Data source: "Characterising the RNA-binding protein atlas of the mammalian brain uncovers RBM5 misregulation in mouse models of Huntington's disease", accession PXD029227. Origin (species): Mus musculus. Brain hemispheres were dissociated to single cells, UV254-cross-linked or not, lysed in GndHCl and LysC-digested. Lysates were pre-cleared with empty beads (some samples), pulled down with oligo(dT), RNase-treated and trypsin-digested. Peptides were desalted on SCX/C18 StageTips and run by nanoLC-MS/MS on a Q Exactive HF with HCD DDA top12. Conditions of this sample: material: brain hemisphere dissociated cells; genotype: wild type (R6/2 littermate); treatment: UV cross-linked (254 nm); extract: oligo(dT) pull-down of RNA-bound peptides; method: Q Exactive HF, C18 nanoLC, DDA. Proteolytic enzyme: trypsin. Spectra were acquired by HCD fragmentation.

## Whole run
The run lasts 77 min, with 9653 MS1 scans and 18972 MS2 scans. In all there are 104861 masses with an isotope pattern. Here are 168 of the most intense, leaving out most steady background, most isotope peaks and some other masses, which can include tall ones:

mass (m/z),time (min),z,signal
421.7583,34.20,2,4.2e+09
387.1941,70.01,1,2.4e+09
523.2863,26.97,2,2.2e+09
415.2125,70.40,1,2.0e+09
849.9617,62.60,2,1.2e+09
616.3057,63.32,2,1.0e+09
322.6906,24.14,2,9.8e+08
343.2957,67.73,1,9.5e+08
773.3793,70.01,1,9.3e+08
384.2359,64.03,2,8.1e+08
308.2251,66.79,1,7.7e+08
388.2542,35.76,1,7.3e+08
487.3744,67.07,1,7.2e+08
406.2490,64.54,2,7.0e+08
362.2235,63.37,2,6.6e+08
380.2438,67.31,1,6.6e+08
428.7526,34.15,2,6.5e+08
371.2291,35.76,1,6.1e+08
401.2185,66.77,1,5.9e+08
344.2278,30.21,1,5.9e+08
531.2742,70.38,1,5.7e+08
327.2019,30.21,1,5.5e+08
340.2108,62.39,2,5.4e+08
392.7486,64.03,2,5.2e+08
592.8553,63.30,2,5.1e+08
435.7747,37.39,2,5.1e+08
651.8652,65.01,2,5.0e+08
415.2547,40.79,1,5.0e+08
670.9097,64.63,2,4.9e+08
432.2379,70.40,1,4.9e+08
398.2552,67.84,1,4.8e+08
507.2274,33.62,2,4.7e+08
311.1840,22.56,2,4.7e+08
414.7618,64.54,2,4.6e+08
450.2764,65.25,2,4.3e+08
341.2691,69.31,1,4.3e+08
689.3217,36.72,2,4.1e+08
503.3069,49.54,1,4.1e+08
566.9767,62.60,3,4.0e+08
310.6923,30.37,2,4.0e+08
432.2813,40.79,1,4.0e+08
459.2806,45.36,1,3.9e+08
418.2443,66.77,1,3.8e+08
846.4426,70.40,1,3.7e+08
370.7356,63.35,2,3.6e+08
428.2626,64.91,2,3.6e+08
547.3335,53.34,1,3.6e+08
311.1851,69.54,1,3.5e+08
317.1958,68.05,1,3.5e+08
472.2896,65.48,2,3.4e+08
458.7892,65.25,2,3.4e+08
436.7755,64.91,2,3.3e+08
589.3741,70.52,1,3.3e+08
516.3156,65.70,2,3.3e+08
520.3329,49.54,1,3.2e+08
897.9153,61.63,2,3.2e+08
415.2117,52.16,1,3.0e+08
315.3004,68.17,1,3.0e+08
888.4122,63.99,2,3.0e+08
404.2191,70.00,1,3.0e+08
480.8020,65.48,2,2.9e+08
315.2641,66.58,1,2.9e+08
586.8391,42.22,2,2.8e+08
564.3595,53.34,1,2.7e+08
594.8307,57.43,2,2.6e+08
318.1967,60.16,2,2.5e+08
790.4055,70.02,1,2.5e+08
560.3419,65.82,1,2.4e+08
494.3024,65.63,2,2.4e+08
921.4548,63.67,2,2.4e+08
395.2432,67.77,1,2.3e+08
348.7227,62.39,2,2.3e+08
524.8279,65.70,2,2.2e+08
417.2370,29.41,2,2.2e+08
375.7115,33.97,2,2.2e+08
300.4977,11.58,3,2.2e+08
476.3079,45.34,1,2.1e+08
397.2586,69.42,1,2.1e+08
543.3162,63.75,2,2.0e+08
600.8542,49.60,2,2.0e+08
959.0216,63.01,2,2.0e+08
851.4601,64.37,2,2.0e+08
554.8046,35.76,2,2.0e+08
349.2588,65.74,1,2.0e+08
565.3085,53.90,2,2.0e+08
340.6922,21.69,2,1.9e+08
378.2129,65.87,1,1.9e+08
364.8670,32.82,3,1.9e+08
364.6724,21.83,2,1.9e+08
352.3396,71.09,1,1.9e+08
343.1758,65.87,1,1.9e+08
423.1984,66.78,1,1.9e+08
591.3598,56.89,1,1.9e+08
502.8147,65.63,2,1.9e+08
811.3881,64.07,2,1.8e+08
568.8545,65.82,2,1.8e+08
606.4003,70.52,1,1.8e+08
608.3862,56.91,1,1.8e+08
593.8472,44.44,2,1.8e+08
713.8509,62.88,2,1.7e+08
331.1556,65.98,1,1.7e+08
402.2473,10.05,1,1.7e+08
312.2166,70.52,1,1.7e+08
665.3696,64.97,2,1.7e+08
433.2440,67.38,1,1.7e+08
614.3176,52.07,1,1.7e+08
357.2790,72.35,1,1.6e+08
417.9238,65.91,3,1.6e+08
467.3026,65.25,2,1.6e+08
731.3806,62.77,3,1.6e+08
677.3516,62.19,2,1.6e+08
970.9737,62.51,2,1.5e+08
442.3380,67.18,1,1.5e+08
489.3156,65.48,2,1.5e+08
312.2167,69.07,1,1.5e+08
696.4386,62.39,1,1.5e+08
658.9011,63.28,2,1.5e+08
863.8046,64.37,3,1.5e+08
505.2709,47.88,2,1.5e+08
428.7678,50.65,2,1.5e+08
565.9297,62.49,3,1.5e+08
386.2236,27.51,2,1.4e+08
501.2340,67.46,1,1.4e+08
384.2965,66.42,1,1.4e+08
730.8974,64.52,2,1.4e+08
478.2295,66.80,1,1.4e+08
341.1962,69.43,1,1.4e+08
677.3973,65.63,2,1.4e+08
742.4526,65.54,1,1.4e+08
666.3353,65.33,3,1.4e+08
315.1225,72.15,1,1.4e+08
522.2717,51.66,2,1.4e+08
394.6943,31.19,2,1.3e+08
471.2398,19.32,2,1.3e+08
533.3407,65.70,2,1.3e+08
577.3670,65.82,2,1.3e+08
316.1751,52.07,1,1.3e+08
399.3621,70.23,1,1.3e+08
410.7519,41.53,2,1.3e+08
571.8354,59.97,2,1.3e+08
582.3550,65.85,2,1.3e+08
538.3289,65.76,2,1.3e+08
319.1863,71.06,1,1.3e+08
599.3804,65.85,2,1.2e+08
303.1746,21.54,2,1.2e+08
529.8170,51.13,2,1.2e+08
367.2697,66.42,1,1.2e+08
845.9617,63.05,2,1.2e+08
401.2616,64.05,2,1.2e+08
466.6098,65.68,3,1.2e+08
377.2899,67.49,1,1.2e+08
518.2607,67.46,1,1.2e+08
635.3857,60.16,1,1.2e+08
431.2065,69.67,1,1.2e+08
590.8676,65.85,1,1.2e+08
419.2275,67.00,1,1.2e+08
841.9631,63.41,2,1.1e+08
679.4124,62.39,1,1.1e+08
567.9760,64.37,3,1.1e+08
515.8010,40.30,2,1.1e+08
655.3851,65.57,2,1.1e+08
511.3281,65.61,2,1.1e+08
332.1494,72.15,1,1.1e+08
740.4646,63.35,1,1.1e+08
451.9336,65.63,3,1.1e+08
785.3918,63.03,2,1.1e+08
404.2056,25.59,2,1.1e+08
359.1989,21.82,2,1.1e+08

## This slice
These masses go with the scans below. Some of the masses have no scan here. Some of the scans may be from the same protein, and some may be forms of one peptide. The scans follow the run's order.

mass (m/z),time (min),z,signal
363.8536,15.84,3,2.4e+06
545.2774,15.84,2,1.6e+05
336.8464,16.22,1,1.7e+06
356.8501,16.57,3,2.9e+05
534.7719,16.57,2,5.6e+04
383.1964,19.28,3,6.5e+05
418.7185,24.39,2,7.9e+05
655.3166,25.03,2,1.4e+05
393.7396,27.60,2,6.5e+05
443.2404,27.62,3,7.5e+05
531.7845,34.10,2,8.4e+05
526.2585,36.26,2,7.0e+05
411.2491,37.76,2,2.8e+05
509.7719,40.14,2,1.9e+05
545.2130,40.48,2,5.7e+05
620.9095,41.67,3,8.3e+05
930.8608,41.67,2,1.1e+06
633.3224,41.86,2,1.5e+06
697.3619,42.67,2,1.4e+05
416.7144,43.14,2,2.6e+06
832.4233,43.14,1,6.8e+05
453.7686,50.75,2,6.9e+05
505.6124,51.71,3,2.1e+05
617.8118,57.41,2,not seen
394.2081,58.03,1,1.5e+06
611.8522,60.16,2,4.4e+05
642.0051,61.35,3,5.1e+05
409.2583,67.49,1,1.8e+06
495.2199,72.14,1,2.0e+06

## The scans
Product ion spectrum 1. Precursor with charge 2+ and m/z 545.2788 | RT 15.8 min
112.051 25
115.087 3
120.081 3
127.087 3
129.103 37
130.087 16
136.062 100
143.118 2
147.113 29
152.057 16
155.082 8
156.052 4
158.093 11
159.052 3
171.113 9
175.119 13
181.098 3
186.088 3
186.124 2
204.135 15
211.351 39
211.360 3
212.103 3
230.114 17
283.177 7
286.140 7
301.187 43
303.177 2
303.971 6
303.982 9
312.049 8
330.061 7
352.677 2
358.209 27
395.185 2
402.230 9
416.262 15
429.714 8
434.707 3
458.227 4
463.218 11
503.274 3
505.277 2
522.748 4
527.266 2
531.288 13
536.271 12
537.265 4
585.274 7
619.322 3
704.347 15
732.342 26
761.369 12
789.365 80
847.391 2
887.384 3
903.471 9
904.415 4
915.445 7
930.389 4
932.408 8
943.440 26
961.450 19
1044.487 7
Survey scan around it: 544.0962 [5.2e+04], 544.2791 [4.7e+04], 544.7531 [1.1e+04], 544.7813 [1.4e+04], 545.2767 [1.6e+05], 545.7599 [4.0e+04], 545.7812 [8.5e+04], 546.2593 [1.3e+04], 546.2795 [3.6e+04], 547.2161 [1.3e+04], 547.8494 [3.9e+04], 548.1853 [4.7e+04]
Interpretation: GGGDR(me2)GGFGPGK [0.90]
Source protein: RNA-binding protein FUS (Fus, P56959)
Marked peaks:
- 147.113: y1
- 204.135: y2
- 301.187: y3
- 358.209: y4
- 505.277: y5
- 619.322: y7
- 402.230: y8++
- 585.274: b7
- 732.342: b8
- 789.365: b9
- 395.185: b9++
- 943.440: b11
- 129.103: y1-H2O
- 130.087: y1-NH3
- 186.124: y2-H2O
- 283.177: y3-H2O
- 434.707: b10-H2O++
- 463.218: b11-H2O++
- 704.347: a8
- 761.369: a9
- 915.445: a11
- 536.271: precursor-H2O++
- 212.103: GPG internal
- 120.081: imm F

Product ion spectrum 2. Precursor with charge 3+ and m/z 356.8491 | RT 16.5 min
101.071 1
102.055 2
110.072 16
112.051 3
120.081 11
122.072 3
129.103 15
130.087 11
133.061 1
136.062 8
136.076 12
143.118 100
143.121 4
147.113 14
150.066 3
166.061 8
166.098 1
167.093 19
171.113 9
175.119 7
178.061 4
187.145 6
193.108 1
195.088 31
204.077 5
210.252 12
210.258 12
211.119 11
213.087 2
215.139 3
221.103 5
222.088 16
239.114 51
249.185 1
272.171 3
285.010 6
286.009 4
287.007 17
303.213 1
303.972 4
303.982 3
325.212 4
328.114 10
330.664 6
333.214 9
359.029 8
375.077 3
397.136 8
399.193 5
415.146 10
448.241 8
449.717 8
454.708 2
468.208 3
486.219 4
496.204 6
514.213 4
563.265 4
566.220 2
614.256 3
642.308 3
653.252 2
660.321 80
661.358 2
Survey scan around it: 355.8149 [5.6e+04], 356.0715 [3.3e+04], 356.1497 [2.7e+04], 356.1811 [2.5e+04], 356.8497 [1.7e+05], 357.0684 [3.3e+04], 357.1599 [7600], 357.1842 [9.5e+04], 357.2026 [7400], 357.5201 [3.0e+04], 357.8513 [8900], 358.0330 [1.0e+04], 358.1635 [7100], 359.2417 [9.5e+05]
Interpretation: GLTHPDDSVK [0.99]
Source protein: 26S proteasome non-ATPase regulatory subunit 5 (Psmd5, Q8BJY1)
Marked peaks:
- 147.113: y1
- 333.214: y3
- 448.241: y4
- 563.265: y5
- 660.321: y6
- 330.664: y6++
- 399.193: y7++
- 449.717: y8++
- 171.113: b2
- 129.103: y1-H2O
- 130.087: y1-NH3
- 642.308: y6-H2O
- 143.118: a2
- 187.145: LT-CO internal
- 211.119: TH-CO internal
- 213.087: PD internal
- 215.139: LT internal
- 221.103: TH-H2O internal
- 239.114: TH internal
- 328.114: PDD internal
- 415.146: PDDS internal
- 514.213: PDDSV internal
- 110.072: imm H

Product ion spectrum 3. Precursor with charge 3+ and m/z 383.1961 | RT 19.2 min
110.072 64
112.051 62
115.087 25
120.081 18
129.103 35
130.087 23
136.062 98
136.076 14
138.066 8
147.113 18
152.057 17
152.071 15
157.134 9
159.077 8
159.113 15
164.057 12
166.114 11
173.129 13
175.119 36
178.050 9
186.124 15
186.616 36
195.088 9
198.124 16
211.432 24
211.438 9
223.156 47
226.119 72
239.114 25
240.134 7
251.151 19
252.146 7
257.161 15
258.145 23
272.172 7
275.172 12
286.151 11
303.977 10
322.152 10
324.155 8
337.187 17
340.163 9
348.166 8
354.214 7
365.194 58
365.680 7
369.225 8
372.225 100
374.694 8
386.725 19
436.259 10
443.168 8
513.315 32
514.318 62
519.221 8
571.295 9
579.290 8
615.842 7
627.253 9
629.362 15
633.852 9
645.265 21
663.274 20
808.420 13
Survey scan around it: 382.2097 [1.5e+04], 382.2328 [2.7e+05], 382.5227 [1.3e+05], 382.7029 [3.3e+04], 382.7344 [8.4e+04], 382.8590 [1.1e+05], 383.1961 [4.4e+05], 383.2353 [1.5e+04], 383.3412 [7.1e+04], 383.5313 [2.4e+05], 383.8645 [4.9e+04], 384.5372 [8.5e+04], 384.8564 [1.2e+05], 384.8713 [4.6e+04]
Interpretation: unknown

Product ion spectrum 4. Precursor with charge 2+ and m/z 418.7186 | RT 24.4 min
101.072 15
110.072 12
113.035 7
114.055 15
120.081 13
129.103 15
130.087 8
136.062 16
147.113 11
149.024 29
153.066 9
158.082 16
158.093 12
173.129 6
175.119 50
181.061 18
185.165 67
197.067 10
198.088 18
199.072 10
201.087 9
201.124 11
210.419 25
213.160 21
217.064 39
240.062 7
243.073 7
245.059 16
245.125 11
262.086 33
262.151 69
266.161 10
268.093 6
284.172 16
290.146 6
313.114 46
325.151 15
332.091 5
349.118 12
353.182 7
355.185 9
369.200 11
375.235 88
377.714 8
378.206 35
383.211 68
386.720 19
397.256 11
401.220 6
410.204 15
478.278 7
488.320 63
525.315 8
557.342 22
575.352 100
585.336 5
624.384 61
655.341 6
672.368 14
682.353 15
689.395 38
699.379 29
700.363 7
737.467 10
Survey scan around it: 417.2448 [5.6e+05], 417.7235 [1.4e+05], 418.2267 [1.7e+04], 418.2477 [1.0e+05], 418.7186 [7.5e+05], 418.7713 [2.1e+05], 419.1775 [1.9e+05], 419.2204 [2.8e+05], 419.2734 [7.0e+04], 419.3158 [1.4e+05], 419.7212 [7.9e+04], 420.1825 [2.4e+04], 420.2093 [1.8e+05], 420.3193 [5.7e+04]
Interpretation: M(ox)NSLLSR [0.99]
Source protein: Adipocyte-related X-chromosome expressed sequence 1 (Arxes1, C0HK79)
Marked peaks:
- 175.119: y1
- 262.151: y2
- 375.235: y3
- 488.320: y4
- 575.352: y5
- 689.395: y6
- 262.086: b2
- 349.118: b3
- 158.093: y1-NH3
- 245.125: y2-NH3
- 557.342: y5-H2O
- 672.368: y6-NH3
- 198.088: b2-CH4SO
- 245.059: b2-NH3
- 332.091: b3-NH3
- 386.720: precursor-CH4SO++
- 410.204: precursor-NH3++

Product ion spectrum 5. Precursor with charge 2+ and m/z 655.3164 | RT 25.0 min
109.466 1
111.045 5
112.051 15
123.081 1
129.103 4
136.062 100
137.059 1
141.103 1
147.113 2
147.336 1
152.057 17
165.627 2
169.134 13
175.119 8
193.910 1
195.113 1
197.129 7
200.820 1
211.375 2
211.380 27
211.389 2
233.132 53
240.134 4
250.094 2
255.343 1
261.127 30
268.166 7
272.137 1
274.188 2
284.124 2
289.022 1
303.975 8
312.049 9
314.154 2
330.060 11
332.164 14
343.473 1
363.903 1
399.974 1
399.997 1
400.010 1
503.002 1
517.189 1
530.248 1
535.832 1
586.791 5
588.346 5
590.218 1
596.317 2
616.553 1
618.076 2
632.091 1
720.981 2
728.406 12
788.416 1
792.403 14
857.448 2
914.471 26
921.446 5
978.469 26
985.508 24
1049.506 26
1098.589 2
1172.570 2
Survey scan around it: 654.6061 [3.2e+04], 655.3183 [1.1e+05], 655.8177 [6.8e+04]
Interpretation: M(ox)LAGEGM(ox)SQVVR [0.99]
Source protein: Adhesion G protein-coupled receptor B2 (Adgrb2, Q8CGM1)
Marked peaks:
- 175.119: y1
- 274.188: y2
- 588.346: y5
- 792.403: y7
- 921.446: y8
- 978.469: y9
- 1049.506: y10
- 261.127: b2
- 332.164: b3
- 728.406: y7-CH4SO
- 857.448: y8-CH4SO
- 914.471: y9-CH4SO
- 985.508: y10-CH4SO
- 1098.589: y11-CH4SO
- 197.129: b2-CH4SO
- 268.166: b3-CH4SO
- 314.154: b3-H2O
- 233.132: a2

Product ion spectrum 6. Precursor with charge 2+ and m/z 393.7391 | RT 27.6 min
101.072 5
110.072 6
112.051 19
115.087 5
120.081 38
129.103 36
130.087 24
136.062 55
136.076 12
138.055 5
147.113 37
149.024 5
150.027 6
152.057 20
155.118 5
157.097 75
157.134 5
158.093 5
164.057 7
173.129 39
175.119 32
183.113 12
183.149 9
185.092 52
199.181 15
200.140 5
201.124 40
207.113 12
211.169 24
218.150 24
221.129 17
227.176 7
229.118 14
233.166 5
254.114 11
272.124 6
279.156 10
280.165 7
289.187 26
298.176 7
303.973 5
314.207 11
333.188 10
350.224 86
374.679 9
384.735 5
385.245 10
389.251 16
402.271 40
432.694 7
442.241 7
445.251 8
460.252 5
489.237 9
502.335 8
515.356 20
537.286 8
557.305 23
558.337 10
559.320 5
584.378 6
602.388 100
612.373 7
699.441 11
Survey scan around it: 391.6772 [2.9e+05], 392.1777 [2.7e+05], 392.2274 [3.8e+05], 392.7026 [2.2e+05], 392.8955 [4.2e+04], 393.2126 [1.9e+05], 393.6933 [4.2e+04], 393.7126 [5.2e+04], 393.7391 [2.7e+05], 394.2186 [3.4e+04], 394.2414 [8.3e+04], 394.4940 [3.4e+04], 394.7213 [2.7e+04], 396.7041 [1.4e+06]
Interpretation: SPSILAAK [0.99]
Source protein: Zinc finger protein 385B (Znf385b, Q8BXJ8)
Marked peaks:
- 147.113: y1
- 218.150: y2
- 289.187: y3
- 402.271: y4
- 515.356: y5
- 602.388: y6
- 699.441: y7
- 350.224: y7++
- 185.092: b2
- 272.124: b3
- 129.103: y1-H2O
- 130.087: y1-NH3
- 200.140: y2-H2O
- 201.124: y2-NH3
- 385.245: y4-NH3
- 584.378: y6-H2O
- 254.114: b3-H2O
- 157.097: a2
- 384.735: precursor-H2O++
- 199.181: IL-CO internal
- 227.176: IL internal
- 280.165: PSI-H2O internal
- 298.176: PSI internal
- 314.207: SIL internal

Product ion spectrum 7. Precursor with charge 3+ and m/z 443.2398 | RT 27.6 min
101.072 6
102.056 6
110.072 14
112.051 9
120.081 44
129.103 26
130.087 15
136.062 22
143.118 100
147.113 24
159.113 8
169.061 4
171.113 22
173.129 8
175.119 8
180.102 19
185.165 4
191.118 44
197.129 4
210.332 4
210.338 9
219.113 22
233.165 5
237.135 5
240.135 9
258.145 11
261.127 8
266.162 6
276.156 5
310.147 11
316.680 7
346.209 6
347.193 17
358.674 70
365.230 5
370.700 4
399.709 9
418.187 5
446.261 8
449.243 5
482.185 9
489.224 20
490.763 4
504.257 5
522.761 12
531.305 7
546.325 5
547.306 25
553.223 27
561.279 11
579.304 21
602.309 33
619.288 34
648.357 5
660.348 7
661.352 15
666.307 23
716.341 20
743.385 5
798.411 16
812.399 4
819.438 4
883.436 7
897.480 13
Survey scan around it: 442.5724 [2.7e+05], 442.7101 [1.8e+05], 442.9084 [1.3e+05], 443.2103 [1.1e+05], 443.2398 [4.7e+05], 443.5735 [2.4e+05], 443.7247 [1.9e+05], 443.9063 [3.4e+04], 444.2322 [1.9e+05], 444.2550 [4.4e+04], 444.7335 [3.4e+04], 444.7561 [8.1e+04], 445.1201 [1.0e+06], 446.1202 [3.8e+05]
Interpretation: AVLM(ox)VHDTVAQK [0.99]
Source protein: MAGUK p55 subfamily member 3 (Mpp3, O88910)
Marked peaks:
- 147.113: y1
- 346.209: y3
- 546.325: y5
- 661.352: y6
- 798.411: y7
- 399.709: y7++
- 897.480: y8
- 449.243: y8++
- 522.761: y9++
- 579.304: y10++
- 171.113: b2
- 883.436: b8
- 129.103: y1-H2O
- 130.087: y1-NH3
- 258.145: y2-NH3
- 490.763: y9-CH4SO++
- 547.306: y10-CH4SO++
- 819.438: b8-CH4SO
- 143.118: a2
- 101.072: imm Q
- 110.072: imm H

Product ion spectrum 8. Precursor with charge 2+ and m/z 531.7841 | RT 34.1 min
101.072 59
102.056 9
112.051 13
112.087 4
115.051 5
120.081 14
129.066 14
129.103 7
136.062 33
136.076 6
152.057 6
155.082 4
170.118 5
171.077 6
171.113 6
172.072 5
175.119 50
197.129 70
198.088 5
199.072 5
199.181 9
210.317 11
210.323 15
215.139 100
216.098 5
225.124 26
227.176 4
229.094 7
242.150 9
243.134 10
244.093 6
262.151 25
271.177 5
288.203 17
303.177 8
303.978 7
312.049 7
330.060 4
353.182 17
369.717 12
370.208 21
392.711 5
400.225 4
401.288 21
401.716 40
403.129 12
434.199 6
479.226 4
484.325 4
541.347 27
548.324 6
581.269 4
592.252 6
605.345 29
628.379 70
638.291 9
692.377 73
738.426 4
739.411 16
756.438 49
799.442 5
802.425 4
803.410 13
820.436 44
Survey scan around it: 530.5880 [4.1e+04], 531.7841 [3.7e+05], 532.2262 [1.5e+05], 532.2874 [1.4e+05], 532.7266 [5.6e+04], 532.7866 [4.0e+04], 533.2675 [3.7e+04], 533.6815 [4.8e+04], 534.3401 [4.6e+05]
Interpretation: EIQSGM(ox)LLR [0.99]
Source protein: Inositol polyphosphate-4-phosphatase type I A (Inpp4a, D3Z230)
Marked peaks:
- 175.119: y1
- 288.203: y2
- 401.288: y3
- 548.324: y4
- 605.345: y5
- 303.177: y5++
- 692.377: y6
- 820.436: y7
- 243.134: b2
- 271.177: y2-NH3
- 484.325: y4-CH4SO
- 541.347: y5-CH4SO
- 628.379: y6-CH4SO
- 756.438: y7-CH4SO
- 802.425: y7-H2O
- 803.410: y7-NH3
- 401.716: y7-H2O++
- 225.124: b2-H2O
- 353.182: b3-H2O
- 102.056: a1
- 215.139: a2
- 198.088: QS-H2O internal
- 199.181: LL-CO internal
- 216.098: QS internal
- 227.176: LL internal
- 242.150: IQ internal
- 101.072: imm Q
- 112.087: imm R-NH3

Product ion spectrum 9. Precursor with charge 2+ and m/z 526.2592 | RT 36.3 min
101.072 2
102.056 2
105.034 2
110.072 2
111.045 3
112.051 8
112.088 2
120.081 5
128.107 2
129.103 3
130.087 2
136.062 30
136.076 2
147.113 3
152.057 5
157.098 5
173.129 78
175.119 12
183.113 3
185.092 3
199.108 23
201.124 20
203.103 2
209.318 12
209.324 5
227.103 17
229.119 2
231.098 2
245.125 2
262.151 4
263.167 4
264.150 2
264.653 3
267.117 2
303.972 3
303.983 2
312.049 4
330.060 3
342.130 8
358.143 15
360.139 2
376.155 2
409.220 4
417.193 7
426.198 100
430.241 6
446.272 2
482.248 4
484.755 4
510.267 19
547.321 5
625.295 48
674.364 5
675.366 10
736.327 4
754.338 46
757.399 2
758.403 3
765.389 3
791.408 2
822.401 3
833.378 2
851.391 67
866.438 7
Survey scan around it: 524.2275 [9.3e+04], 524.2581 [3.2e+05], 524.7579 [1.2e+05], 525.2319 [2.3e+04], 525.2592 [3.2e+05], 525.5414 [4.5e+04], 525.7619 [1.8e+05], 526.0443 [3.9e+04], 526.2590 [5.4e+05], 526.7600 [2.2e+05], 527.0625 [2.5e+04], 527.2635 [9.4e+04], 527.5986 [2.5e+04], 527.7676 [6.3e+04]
Interpretation: SLPEDTFSR [0.99]
Source protein: Huntingtin (Htt, P42859)
Marked peaks:
- 175.119: y1
- 262.151: y2
- 409.220: y3
- 510.267: y4
- 625.295: y5
- 754.338: y6
- 851.391: y7
- 426.198: y7++
- 201.124: b2
- 245.125: y2-NH3
- 736.327: y6-H2O
- 833.378: y7-H2O
- 417.193: y7-H2O++
- 183.113: b2-H2O
- 173.129: a2
- 199.108: PE-CO internal
- 227.103: PE internal
- 342.130: PED internal
- 102.056: imm E
- 112.088: imm R-NH3
- 120.081: imm F

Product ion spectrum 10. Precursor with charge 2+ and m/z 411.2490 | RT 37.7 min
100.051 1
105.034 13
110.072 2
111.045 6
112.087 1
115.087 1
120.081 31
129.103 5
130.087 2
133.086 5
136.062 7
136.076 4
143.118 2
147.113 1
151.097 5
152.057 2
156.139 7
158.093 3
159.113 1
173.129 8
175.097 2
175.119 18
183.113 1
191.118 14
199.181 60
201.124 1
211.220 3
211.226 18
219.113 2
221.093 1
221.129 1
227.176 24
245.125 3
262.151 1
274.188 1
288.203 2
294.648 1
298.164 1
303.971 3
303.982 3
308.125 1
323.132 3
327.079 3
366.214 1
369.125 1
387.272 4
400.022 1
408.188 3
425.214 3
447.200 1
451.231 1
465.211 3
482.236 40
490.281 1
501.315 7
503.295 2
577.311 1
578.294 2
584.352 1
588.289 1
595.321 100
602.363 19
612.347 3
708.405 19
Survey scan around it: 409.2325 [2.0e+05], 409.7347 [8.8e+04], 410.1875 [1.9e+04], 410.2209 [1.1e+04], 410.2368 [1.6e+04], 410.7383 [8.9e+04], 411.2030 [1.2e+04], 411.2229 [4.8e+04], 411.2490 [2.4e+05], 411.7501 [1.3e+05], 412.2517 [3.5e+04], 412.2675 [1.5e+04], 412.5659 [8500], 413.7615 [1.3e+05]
Interpretation: ILIGYSR [0.99]
Source protein: Lethal(2) giant larvae protein homolog 1 (Llgl1, Q80Y17) (or a close relative)
Marked peaks:
- 175.119: y1
- 262.151: y2
- 425.214: y3
- 482.236: y4
- 595.321: y5
- 298.164: y5++
- 708.405: y6
- 227.176: b2
- 158.093: y1-NH3
- 245.125: y2-NH3
- 408.188: y3-NH3
- 465.211: y4-NH3
- 577.311: y5-H2O
- 578.294: y5-NH3
- 199.181: a2
- 221.093: GY internal
- 308.125: GYS internal
- 112.087: imm R-NH3
- 136.076: imm Y

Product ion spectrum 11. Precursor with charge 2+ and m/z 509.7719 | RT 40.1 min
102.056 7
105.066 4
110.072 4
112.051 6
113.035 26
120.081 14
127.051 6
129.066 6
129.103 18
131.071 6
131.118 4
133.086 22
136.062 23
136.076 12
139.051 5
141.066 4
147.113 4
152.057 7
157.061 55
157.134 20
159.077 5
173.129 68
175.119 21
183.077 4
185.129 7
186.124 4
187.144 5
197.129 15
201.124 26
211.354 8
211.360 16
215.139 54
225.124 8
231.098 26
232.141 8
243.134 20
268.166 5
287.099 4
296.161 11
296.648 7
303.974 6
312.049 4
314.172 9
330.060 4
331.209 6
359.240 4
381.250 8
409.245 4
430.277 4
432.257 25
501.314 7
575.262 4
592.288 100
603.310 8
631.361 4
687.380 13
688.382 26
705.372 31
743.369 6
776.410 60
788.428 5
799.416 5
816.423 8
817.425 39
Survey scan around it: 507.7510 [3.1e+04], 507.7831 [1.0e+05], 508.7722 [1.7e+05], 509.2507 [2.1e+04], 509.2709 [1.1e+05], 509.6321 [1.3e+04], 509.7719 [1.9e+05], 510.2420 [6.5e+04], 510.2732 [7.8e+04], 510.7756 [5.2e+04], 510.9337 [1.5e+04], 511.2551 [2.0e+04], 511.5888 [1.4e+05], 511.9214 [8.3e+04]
Interpretation: ELAIC(cam)TVGR [0.99]
Source protein: Serine/threonine-protein kinase mTOR (Mtor, Q9JLN9)
Marked peaks:
- 175.119: y1
- 232.141: y2
- 331.209: y3
- 432.257: y4
- 592.288: y5
- 296.648: y5++
- 705.372: y6
- 776.410: y7
- 243.134: b2
- 314.172: b3
- 575.262: y5-NH3
- 225.124: b2-H2O
- 296.161: b3-H2O
- 409.245: b4-H2O
- 102.056: a1
- 215.139: a2

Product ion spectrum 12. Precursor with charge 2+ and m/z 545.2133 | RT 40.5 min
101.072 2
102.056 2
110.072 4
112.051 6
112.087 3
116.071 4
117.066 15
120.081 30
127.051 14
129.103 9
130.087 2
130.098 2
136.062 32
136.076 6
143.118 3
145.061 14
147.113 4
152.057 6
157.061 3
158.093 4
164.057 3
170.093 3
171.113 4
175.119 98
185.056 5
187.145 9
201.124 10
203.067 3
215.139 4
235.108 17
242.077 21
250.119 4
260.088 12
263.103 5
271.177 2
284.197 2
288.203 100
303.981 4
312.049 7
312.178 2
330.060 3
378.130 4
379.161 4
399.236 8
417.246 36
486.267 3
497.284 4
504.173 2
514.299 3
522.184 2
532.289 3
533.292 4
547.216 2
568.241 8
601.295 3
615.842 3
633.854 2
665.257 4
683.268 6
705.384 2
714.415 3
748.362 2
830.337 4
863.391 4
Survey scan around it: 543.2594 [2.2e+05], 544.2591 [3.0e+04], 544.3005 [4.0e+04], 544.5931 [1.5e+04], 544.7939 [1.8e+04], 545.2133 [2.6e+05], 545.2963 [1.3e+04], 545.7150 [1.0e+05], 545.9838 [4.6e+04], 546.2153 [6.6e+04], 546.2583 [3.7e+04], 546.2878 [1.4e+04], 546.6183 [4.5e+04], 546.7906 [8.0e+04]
Interpretation: GSDFDC(triox)ELR [0.90]
Source protein: Heterogeneous nuclear ribonucleoprotein K (Hnrnpk, P61979)
Marked peaks:
- 175.119: y1
- 288.203: y2
- 417.246: y3
- 568.241: y4
- 683.268: y5
- 830.337: y6
- 145.061: b2
- 260.088: b3
- 522.184: b5
- 158.093: y1-NH3
- 271.177: y2-NH3
- 399.236: y3-H2O
- 665.257: y5-H2O
- 127.051: b2-H2O
- 242.077: b3-H2O
- 504.173: b5-H2O
- 117.066: a2
- 185.056: SD-H2O internal
- 203.067: SD internal
- 235.108: DF-CO internal
- 263.103: DF internal
- 378.130: DFD internal
- 102.056: imm E
- 112.087: imm R-NH3
- 120.081: imm F

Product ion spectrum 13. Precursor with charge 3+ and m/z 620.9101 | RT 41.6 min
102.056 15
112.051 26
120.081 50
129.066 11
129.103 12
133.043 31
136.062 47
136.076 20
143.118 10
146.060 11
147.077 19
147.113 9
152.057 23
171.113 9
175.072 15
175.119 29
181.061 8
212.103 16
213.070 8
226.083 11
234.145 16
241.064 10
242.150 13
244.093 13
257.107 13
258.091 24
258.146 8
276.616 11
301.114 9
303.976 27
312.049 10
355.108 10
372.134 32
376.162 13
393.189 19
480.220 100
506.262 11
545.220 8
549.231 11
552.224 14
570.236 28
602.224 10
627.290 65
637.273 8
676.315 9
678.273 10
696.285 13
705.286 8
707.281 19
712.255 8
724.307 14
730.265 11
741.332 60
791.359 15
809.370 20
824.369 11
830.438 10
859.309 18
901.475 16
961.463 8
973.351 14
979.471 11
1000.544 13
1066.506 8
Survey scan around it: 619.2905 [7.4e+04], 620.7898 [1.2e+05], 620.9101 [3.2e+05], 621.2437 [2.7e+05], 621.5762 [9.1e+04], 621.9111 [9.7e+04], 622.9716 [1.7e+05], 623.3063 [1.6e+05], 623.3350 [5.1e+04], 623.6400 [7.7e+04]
Interpretation: C(cam)PNPTC(cam)ENM(ox)NFSW(diox)R [0.90]
Source protein: RNA-binding protein FUS (Fus, P56959)
Marked peaks:
- 175.119: y1
- 393.189: y2
- 480.220: y3
- 627.290: y4
- 741.332: y5
- 258.091: b2
- 372.134: b3
- 570.236: b5
- 730.265: b6
- 859.309: b7
- 973.351: b8
- 376.162: y2-NH3
- 724.307: y5-NH3
- 824.369: y6-CH4SO
- 355.108: b3-NH3
- 552.224: b5-H2O
- 712.255: b6-H2O
- 133.043: a1
- 212.103: PN internal
- 226.083: EN-H2O internal
- 244.093: EN internal
- 602.224: PTC(cam)EN internal
- 102.056: imm E
- 120.081: imm F

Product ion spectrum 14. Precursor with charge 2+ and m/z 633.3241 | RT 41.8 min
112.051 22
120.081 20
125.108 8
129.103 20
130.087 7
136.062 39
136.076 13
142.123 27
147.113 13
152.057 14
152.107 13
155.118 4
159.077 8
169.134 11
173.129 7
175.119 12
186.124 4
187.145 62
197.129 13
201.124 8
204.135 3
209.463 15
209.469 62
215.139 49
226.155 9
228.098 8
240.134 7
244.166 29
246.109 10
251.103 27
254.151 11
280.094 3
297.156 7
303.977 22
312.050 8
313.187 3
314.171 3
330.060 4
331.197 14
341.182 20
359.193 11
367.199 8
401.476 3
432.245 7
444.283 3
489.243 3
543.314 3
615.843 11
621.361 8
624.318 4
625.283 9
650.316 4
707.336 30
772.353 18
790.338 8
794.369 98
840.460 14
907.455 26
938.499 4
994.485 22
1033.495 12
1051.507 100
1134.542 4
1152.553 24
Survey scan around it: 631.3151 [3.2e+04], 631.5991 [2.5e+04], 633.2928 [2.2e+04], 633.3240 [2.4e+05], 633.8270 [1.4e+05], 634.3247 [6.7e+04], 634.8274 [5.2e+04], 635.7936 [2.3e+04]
Interpretation: LTGSLSGW(diox)TSPK [0.90]
Source protein: Aconitate hydratase, mitochondrial (Aco2, Q99KI0)
Marked peaks:
- 147.113: y1
- 244.166: y2
- 331.197: y3
- 432.245: y4
- 650.316: y5
- 707.336: y6
- 794.369: y7
- 907.455: y8
- 994.485: y9
- 1051.507: y10
- 1152.553: y11
- 215.139: b2
- 359.193: b4
- 129.103: y1-H2O
- 130.087: y1-NH3
- 226.155: y2-H2O
- 313.187: y3-H2O
- 314.171: y3-NH3
- 1033.495: y10-H2O
- 1134.542: y11-H2O
- 197.129: b2-H2O
- 254.151: b3-H2O
- 341.182: b4-H2O
- 187.145: a2
- 624.318: precursor-H2O++
- 159.077: TG internal
- 173.129: SL-CO internal
- 201.124: SL internal
- 228.098: TGS-H2O internal
- 246.109: TGS internal

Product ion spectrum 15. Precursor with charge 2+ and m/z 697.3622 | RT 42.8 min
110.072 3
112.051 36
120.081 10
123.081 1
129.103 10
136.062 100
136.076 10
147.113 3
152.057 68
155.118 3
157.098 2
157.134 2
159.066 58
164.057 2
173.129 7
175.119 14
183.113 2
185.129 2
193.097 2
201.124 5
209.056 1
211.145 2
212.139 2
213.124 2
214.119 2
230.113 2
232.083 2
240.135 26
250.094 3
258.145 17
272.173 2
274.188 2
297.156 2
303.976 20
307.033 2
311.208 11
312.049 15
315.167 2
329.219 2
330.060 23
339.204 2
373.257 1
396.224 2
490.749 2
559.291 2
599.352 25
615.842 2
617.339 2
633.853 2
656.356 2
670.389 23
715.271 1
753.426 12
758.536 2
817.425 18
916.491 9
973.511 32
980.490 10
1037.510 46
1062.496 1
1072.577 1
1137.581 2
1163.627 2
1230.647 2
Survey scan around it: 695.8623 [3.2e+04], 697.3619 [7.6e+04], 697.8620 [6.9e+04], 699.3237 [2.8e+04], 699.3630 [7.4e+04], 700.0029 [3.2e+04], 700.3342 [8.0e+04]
Interpretation: VGTVGYM(ox)APEVVR [0.99]
Source protein: G protein-coupled receptor kinase 6 (Grk6, O70293)
Marked peaks:
- 175.119: y1
- 274.188: y2
- 373.257: y3
- 599.352: y5
- 670.389: y6
- 817.425: y7
- 980.490: y8
- 490.749: y8++
- 1037.510: y9
- 157.098: b2
- 258.145: b3
- 753.426: y7-CH4SO
- 916.491: y8-CH4SO
- 973.511: y9-CH4SO
- 1072.577: y10-CH4SO
- 1230.647: y12-CH4SO
- 240.135: b3-H2O
- 339.204: b4-H2O
- 396.224: b5-H2O
- 559.291: b6-H2O
- 129.103: a2
- 315.167: GTVG internal
- 136.076: imm Y

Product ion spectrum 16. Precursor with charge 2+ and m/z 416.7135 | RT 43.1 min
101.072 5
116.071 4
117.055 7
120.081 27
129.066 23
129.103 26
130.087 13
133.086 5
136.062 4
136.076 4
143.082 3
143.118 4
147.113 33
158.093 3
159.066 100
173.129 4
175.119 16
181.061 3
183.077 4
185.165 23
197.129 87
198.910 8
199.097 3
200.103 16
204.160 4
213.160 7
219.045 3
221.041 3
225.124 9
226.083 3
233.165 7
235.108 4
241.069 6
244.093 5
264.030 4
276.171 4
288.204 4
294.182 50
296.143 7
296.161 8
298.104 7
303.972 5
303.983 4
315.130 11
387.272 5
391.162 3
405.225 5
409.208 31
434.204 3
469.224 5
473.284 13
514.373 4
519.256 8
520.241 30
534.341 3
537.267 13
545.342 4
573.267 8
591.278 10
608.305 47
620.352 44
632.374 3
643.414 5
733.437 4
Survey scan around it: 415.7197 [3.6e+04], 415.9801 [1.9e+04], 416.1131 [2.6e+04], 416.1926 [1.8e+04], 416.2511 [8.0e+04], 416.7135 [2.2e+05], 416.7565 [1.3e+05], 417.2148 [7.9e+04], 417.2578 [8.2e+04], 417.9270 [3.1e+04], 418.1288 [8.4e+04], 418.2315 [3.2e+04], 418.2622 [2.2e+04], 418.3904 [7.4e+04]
Interpretation: QAIEESR [0.85]
Source protein: OTU domain-containing protein 4 (Otud4, B2RRE7)
Marked peaks:
- 175.119: y1
- 520.241: y4
- 200.103: b2
- 158.093: y1-NH3
- 183.077: b2-NH3
- 296.161: b3-NH3
- 101.072: a1

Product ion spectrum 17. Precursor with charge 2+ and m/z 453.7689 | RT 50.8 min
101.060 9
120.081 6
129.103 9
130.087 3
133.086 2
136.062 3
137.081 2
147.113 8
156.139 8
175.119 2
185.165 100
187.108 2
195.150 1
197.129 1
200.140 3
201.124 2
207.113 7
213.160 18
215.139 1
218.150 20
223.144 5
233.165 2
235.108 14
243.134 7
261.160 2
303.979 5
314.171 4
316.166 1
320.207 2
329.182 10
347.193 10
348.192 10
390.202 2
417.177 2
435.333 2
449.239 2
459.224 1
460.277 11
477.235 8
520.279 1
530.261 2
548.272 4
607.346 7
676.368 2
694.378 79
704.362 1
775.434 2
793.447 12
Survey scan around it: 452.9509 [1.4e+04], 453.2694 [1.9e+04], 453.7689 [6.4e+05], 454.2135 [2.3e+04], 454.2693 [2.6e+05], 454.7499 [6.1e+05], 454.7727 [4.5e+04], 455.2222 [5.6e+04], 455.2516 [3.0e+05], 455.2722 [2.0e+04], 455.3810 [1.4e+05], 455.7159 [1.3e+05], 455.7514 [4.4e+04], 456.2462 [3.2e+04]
Interpretation: LVSFLEAK [0.99]
Source protein: Huntingtin (Htt, P42859)
Marked peaks:
- 147.113: y1
- 218.150: y2
- 347.193: y3
- 460.277: y4
- 607.346: y5
- 694.378: y6
- 793.447: y7
- 213.160: b2
- 129.103: y1-H2O
- 130.087: y1-NH3
- 200.140: y2-H2O
- 201.124: y2-NH3
- 329.182: y3-H2O
- 676.368: y6-H2O
- 775.434: y7-H2O
- 195.150: b2-H2O
- 185.165: a2
- 187.108: VS internal
- 207.113: SF-CO internal
- 215.139: LE-CO internal
- 233.165: FL-CO internal
- 235.108: SF internal
- 243.134: LE internal
- 261.160: FL internal
- 314.171: LEA internal
- 348.192: SFL internal
- 390.202: FLE internal
- 477.235: SFLE internal
- 120.081: imm F

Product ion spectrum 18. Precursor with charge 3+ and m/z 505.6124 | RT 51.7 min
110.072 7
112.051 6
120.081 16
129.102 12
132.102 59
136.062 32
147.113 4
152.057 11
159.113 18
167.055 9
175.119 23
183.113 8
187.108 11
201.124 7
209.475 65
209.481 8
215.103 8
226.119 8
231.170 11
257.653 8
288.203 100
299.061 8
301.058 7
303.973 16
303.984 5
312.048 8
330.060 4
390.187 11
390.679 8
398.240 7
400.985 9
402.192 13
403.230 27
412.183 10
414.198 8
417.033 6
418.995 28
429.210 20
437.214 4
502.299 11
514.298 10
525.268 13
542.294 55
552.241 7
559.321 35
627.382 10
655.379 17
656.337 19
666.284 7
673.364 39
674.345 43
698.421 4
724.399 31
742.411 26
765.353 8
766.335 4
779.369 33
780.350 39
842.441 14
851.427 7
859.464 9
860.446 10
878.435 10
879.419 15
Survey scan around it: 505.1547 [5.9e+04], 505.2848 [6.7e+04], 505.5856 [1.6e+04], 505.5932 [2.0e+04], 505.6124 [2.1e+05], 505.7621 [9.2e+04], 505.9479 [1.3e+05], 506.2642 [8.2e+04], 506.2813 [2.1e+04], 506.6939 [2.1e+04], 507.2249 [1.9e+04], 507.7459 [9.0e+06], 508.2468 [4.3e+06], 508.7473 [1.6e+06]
Interpretation: KGDQILSVN(deam)GVDLR [0.90]
Source protein: Disks large homolog 4 (Dlg4, Q62108)
Marked peaks:
- 175.119: y1
- 288.203: y2
- 403.230: y3
- 502.299: y4
- 559.321: y5
- 674.345: y6
- 860.446: y8
- 429.210: b4
- 542.294: b5
- 655.379: b6
- 742.411: b7
- 656.337: y6-H2O
- 842.441: y8-H2O
- 412.183: b4-NH3
- 525.268: b5-NH3
- 724.399: b7-H2O
- 514.298: a5
- 627.382: a6
- 159.113: SV-CO internal
- 183.113: LS-H2O internal
- 187.108: SV internal
- 201.124: LS internal
- 215.103: VN(deam) internal
- 414.198: GDQI internal

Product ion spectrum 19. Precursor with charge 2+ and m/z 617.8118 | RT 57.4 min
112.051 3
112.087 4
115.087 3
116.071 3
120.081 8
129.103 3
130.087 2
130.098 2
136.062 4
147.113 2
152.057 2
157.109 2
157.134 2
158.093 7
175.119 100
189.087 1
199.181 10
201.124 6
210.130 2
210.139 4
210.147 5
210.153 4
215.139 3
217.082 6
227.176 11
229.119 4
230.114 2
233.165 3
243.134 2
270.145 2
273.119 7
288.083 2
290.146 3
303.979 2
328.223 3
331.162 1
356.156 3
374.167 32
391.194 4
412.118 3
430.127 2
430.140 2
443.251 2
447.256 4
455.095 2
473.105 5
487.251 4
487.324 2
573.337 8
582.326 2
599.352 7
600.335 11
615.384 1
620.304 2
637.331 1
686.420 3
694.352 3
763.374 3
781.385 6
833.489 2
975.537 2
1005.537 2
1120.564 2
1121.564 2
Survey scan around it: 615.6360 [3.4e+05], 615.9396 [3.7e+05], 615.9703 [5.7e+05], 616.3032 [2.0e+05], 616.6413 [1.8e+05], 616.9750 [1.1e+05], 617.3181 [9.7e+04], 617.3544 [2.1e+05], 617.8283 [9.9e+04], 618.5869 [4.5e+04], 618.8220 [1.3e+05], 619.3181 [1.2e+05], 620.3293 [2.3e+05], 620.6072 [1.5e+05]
Interpretation: SGDIQM(ox)LLEGR [0.45]; else SGGATIEELTEK [0.20]
Source protein: Junctophilin-3 (Jph3, Q9ET77), if the peptide is right
Marked peaks (first sequence):
- 175.119: y1
- 975.537: y8
- 157.109: y1-H2O
- 158.093: y1-NH3
- 112.087: imm R-NH3

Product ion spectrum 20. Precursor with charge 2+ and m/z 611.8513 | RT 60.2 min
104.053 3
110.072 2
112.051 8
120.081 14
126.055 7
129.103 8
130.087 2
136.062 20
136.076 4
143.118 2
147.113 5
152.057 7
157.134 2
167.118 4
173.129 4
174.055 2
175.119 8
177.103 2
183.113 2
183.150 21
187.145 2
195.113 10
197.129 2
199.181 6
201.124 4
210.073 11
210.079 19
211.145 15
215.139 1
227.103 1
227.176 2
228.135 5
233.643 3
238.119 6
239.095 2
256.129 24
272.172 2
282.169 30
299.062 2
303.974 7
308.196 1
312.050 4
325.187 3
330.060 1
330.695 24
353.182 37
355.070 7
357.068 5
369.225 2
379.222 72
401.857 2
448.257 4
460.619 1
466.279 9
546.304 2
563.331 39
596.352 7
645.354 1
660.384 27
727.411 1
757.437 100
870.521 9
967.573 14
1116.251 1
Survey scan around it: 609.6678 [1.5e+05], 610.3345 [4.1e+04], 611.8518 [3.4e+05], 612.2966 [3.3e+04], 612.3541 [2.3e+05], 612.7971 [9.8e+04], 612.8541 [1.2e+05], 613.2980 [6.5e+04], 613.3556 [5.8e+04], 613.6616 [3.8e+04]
Interpretation: (fo)-NLPLPPPPPPR [0.90]
Source protein: Heterogeneous nuclear ribonucleoprotein K (Hnrnpk, P61979)
Marked peaks:
- 175.119: y1
- 272.172: y2
- 369.225: y3
- 466.279: y4
- 563.331: y5
- 282.169: y5++
- 330.695: y6++
- 379.222: y7++
- 870.521: y8
- 967.573: y9
- 256.129: b2
- 353.182: b3
- 546.304: y5-NH3
- 238.119: b2-H2O
- 448.257: b4-H2O
- 228.135: a2
- 325.187: a3
- 167.118: PP-CO internal
- 183.150: LP-CO internal
- 195.113: PP internal
- 211.145: LP internal
- 308.196: PLP internal

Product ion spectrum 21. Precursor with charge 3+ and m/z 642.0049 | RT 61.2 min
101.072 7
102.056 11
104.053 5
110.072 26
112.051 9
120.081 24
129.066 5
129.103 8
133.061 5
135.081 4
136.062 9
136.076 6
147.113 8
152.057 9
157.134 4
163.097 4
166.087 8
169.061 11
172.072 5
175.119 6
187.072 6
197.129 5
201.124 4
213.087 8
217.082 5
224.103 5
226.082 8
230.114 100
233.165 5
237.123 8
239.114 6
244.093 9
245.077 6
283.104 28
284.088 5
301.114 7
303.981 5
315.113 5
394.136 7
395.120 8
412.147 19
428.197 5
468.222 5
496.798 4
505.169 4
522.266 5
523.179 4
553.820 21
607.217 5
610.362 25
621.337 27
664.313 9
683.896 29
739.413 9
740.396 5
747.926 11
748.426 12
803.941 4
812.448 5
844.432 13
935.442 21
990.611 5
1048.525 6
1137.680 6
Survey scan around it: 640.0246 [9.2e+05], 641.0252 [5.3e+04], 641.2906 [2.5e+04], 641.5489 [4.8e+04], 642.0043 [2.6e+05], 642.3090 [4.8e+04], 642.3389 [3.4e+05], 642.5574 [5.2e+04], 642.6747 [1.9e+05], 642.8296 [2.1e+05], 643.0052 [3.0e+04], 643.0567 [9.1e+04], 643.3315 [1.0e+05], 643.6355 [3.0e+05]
Interpretation: EGNEQFIDAANIIKHPK [0.90]
Source protein: trypsin (Try10, Q792Z1)
Marked peaks:
- 147.113: y1
- 553.820: y10++
- 610.362: y11++
- 683.896: y12++
- 747.926: y13++
- 812.448: y14++
- 187.072: b2
- 301.114: b3
- 129.103: y1-H2O
- 739.413: y13-NH3++
- 803.941: y14-NH3++
- 169.061: b2-H2O
- 283.104: b3-H2O
- 284.088: b3-NH3
- 412.147: b4-H2O
- 102.056: a1
- 101.072: imm Q
- 110.072: imm H
- 120.081: imm F
- 748.426: y13++ iso1

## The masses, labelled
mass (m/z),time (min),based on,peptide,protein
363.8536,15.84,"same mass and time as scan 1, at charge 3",GGGDR(me2)GGFGPGK,Fus
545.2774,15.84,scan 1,GGGDR(me2)GGFGPGK,Fus
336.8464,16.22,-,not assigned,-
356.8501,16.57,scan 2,GLTHPDDSVK,Psmd5
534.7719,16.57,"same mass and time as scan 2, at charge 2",GLTHPDDSVK,Psmd5
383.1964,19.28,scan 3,not assigned,-
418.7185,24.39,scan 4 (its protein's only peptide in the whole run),M(ox)NSLLSR,Arxes1 (rests on one peptide)
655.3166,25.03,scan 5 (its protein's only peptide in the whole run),M(ox)LAGEGM(ox)SQVVR,Adgrb2 (rests on one peptide)
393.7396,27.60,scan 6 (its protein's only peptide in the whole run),SPSILAAK,Znf385b (rests on one peptide)
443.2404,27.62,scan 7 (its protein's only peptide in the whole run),AVLM(ox)VHDTVAQK,Mpp3 (rests on one peptide)
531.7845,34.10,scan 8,EIQSGM(ox)LLR,Inpp4a
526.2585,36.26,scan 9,SLPEDTFSR,Htt
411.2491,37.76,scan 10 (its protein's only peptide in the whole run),ILIGYSR,Llgl1 (or a close relative) (rests on one peptide)
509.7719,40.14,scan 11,ELAIC(cam)TVGR,Mtor
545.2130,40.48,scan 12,GSDFDC(triox)ELR,Hnrnpk
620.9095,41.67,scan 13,C(cam)PNPTC(cam)ENM(ox)NFSW(diox)R,Fus
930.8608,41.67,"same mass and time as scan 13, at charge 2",C(cam)PNPTC(cam)ENM(ox)NFSW(diox)R,Fus
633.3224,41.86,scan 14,LTGSLSGW(diox)TSPK,Aco2
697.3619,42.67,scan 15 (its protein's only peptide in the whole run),VGTVGYM(ox)APEVVR,Grk6 (rests on one peptide)
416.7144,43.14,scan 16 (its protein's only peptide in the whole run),QAIEESR,Otud4 (rests on one peptide)
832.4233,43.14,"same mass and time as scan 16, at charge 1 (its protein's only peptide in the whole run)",QAIEESR,Otud4 (rests on one peptide)
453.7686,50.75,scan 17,LVSFLEAK,Htt
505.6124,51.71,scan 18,KGDQILSVN(deam)GVDLR,Dlg4
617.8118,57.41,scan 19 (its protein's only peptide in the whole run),SGDIQM(ox)LLEGR (only a guess),"Jph3, if the peptide is right (rests on one peptide)"
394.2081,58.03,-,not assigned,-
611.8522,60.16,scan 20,(fo)-NLPLPPPPPPR,Hnrnpk
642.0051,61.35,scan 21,EGNEQFIDAANIIKHPK,Try10
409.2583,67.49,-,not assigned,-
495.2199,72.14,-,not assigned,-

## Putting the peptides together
- Scans 1 and 13: 2 peptides of RNA-binding protein FUS (Fus, P56959). These scans cover residues 421-434 and 491-502 of its 518 residues.
- Scans 9 and 17: 2 peptides of Huntingtin (Htt, P42859). These scans cover residues 859-866 and 1713-1721 of its 3119 residues.
- Scans 12 and 20: 2 peptides of Heterogeneous nuclear ribonucleoprotein K (Hnrnpk, P61979). These scans cover residues 140-148 and 306-316 of its 463 residues.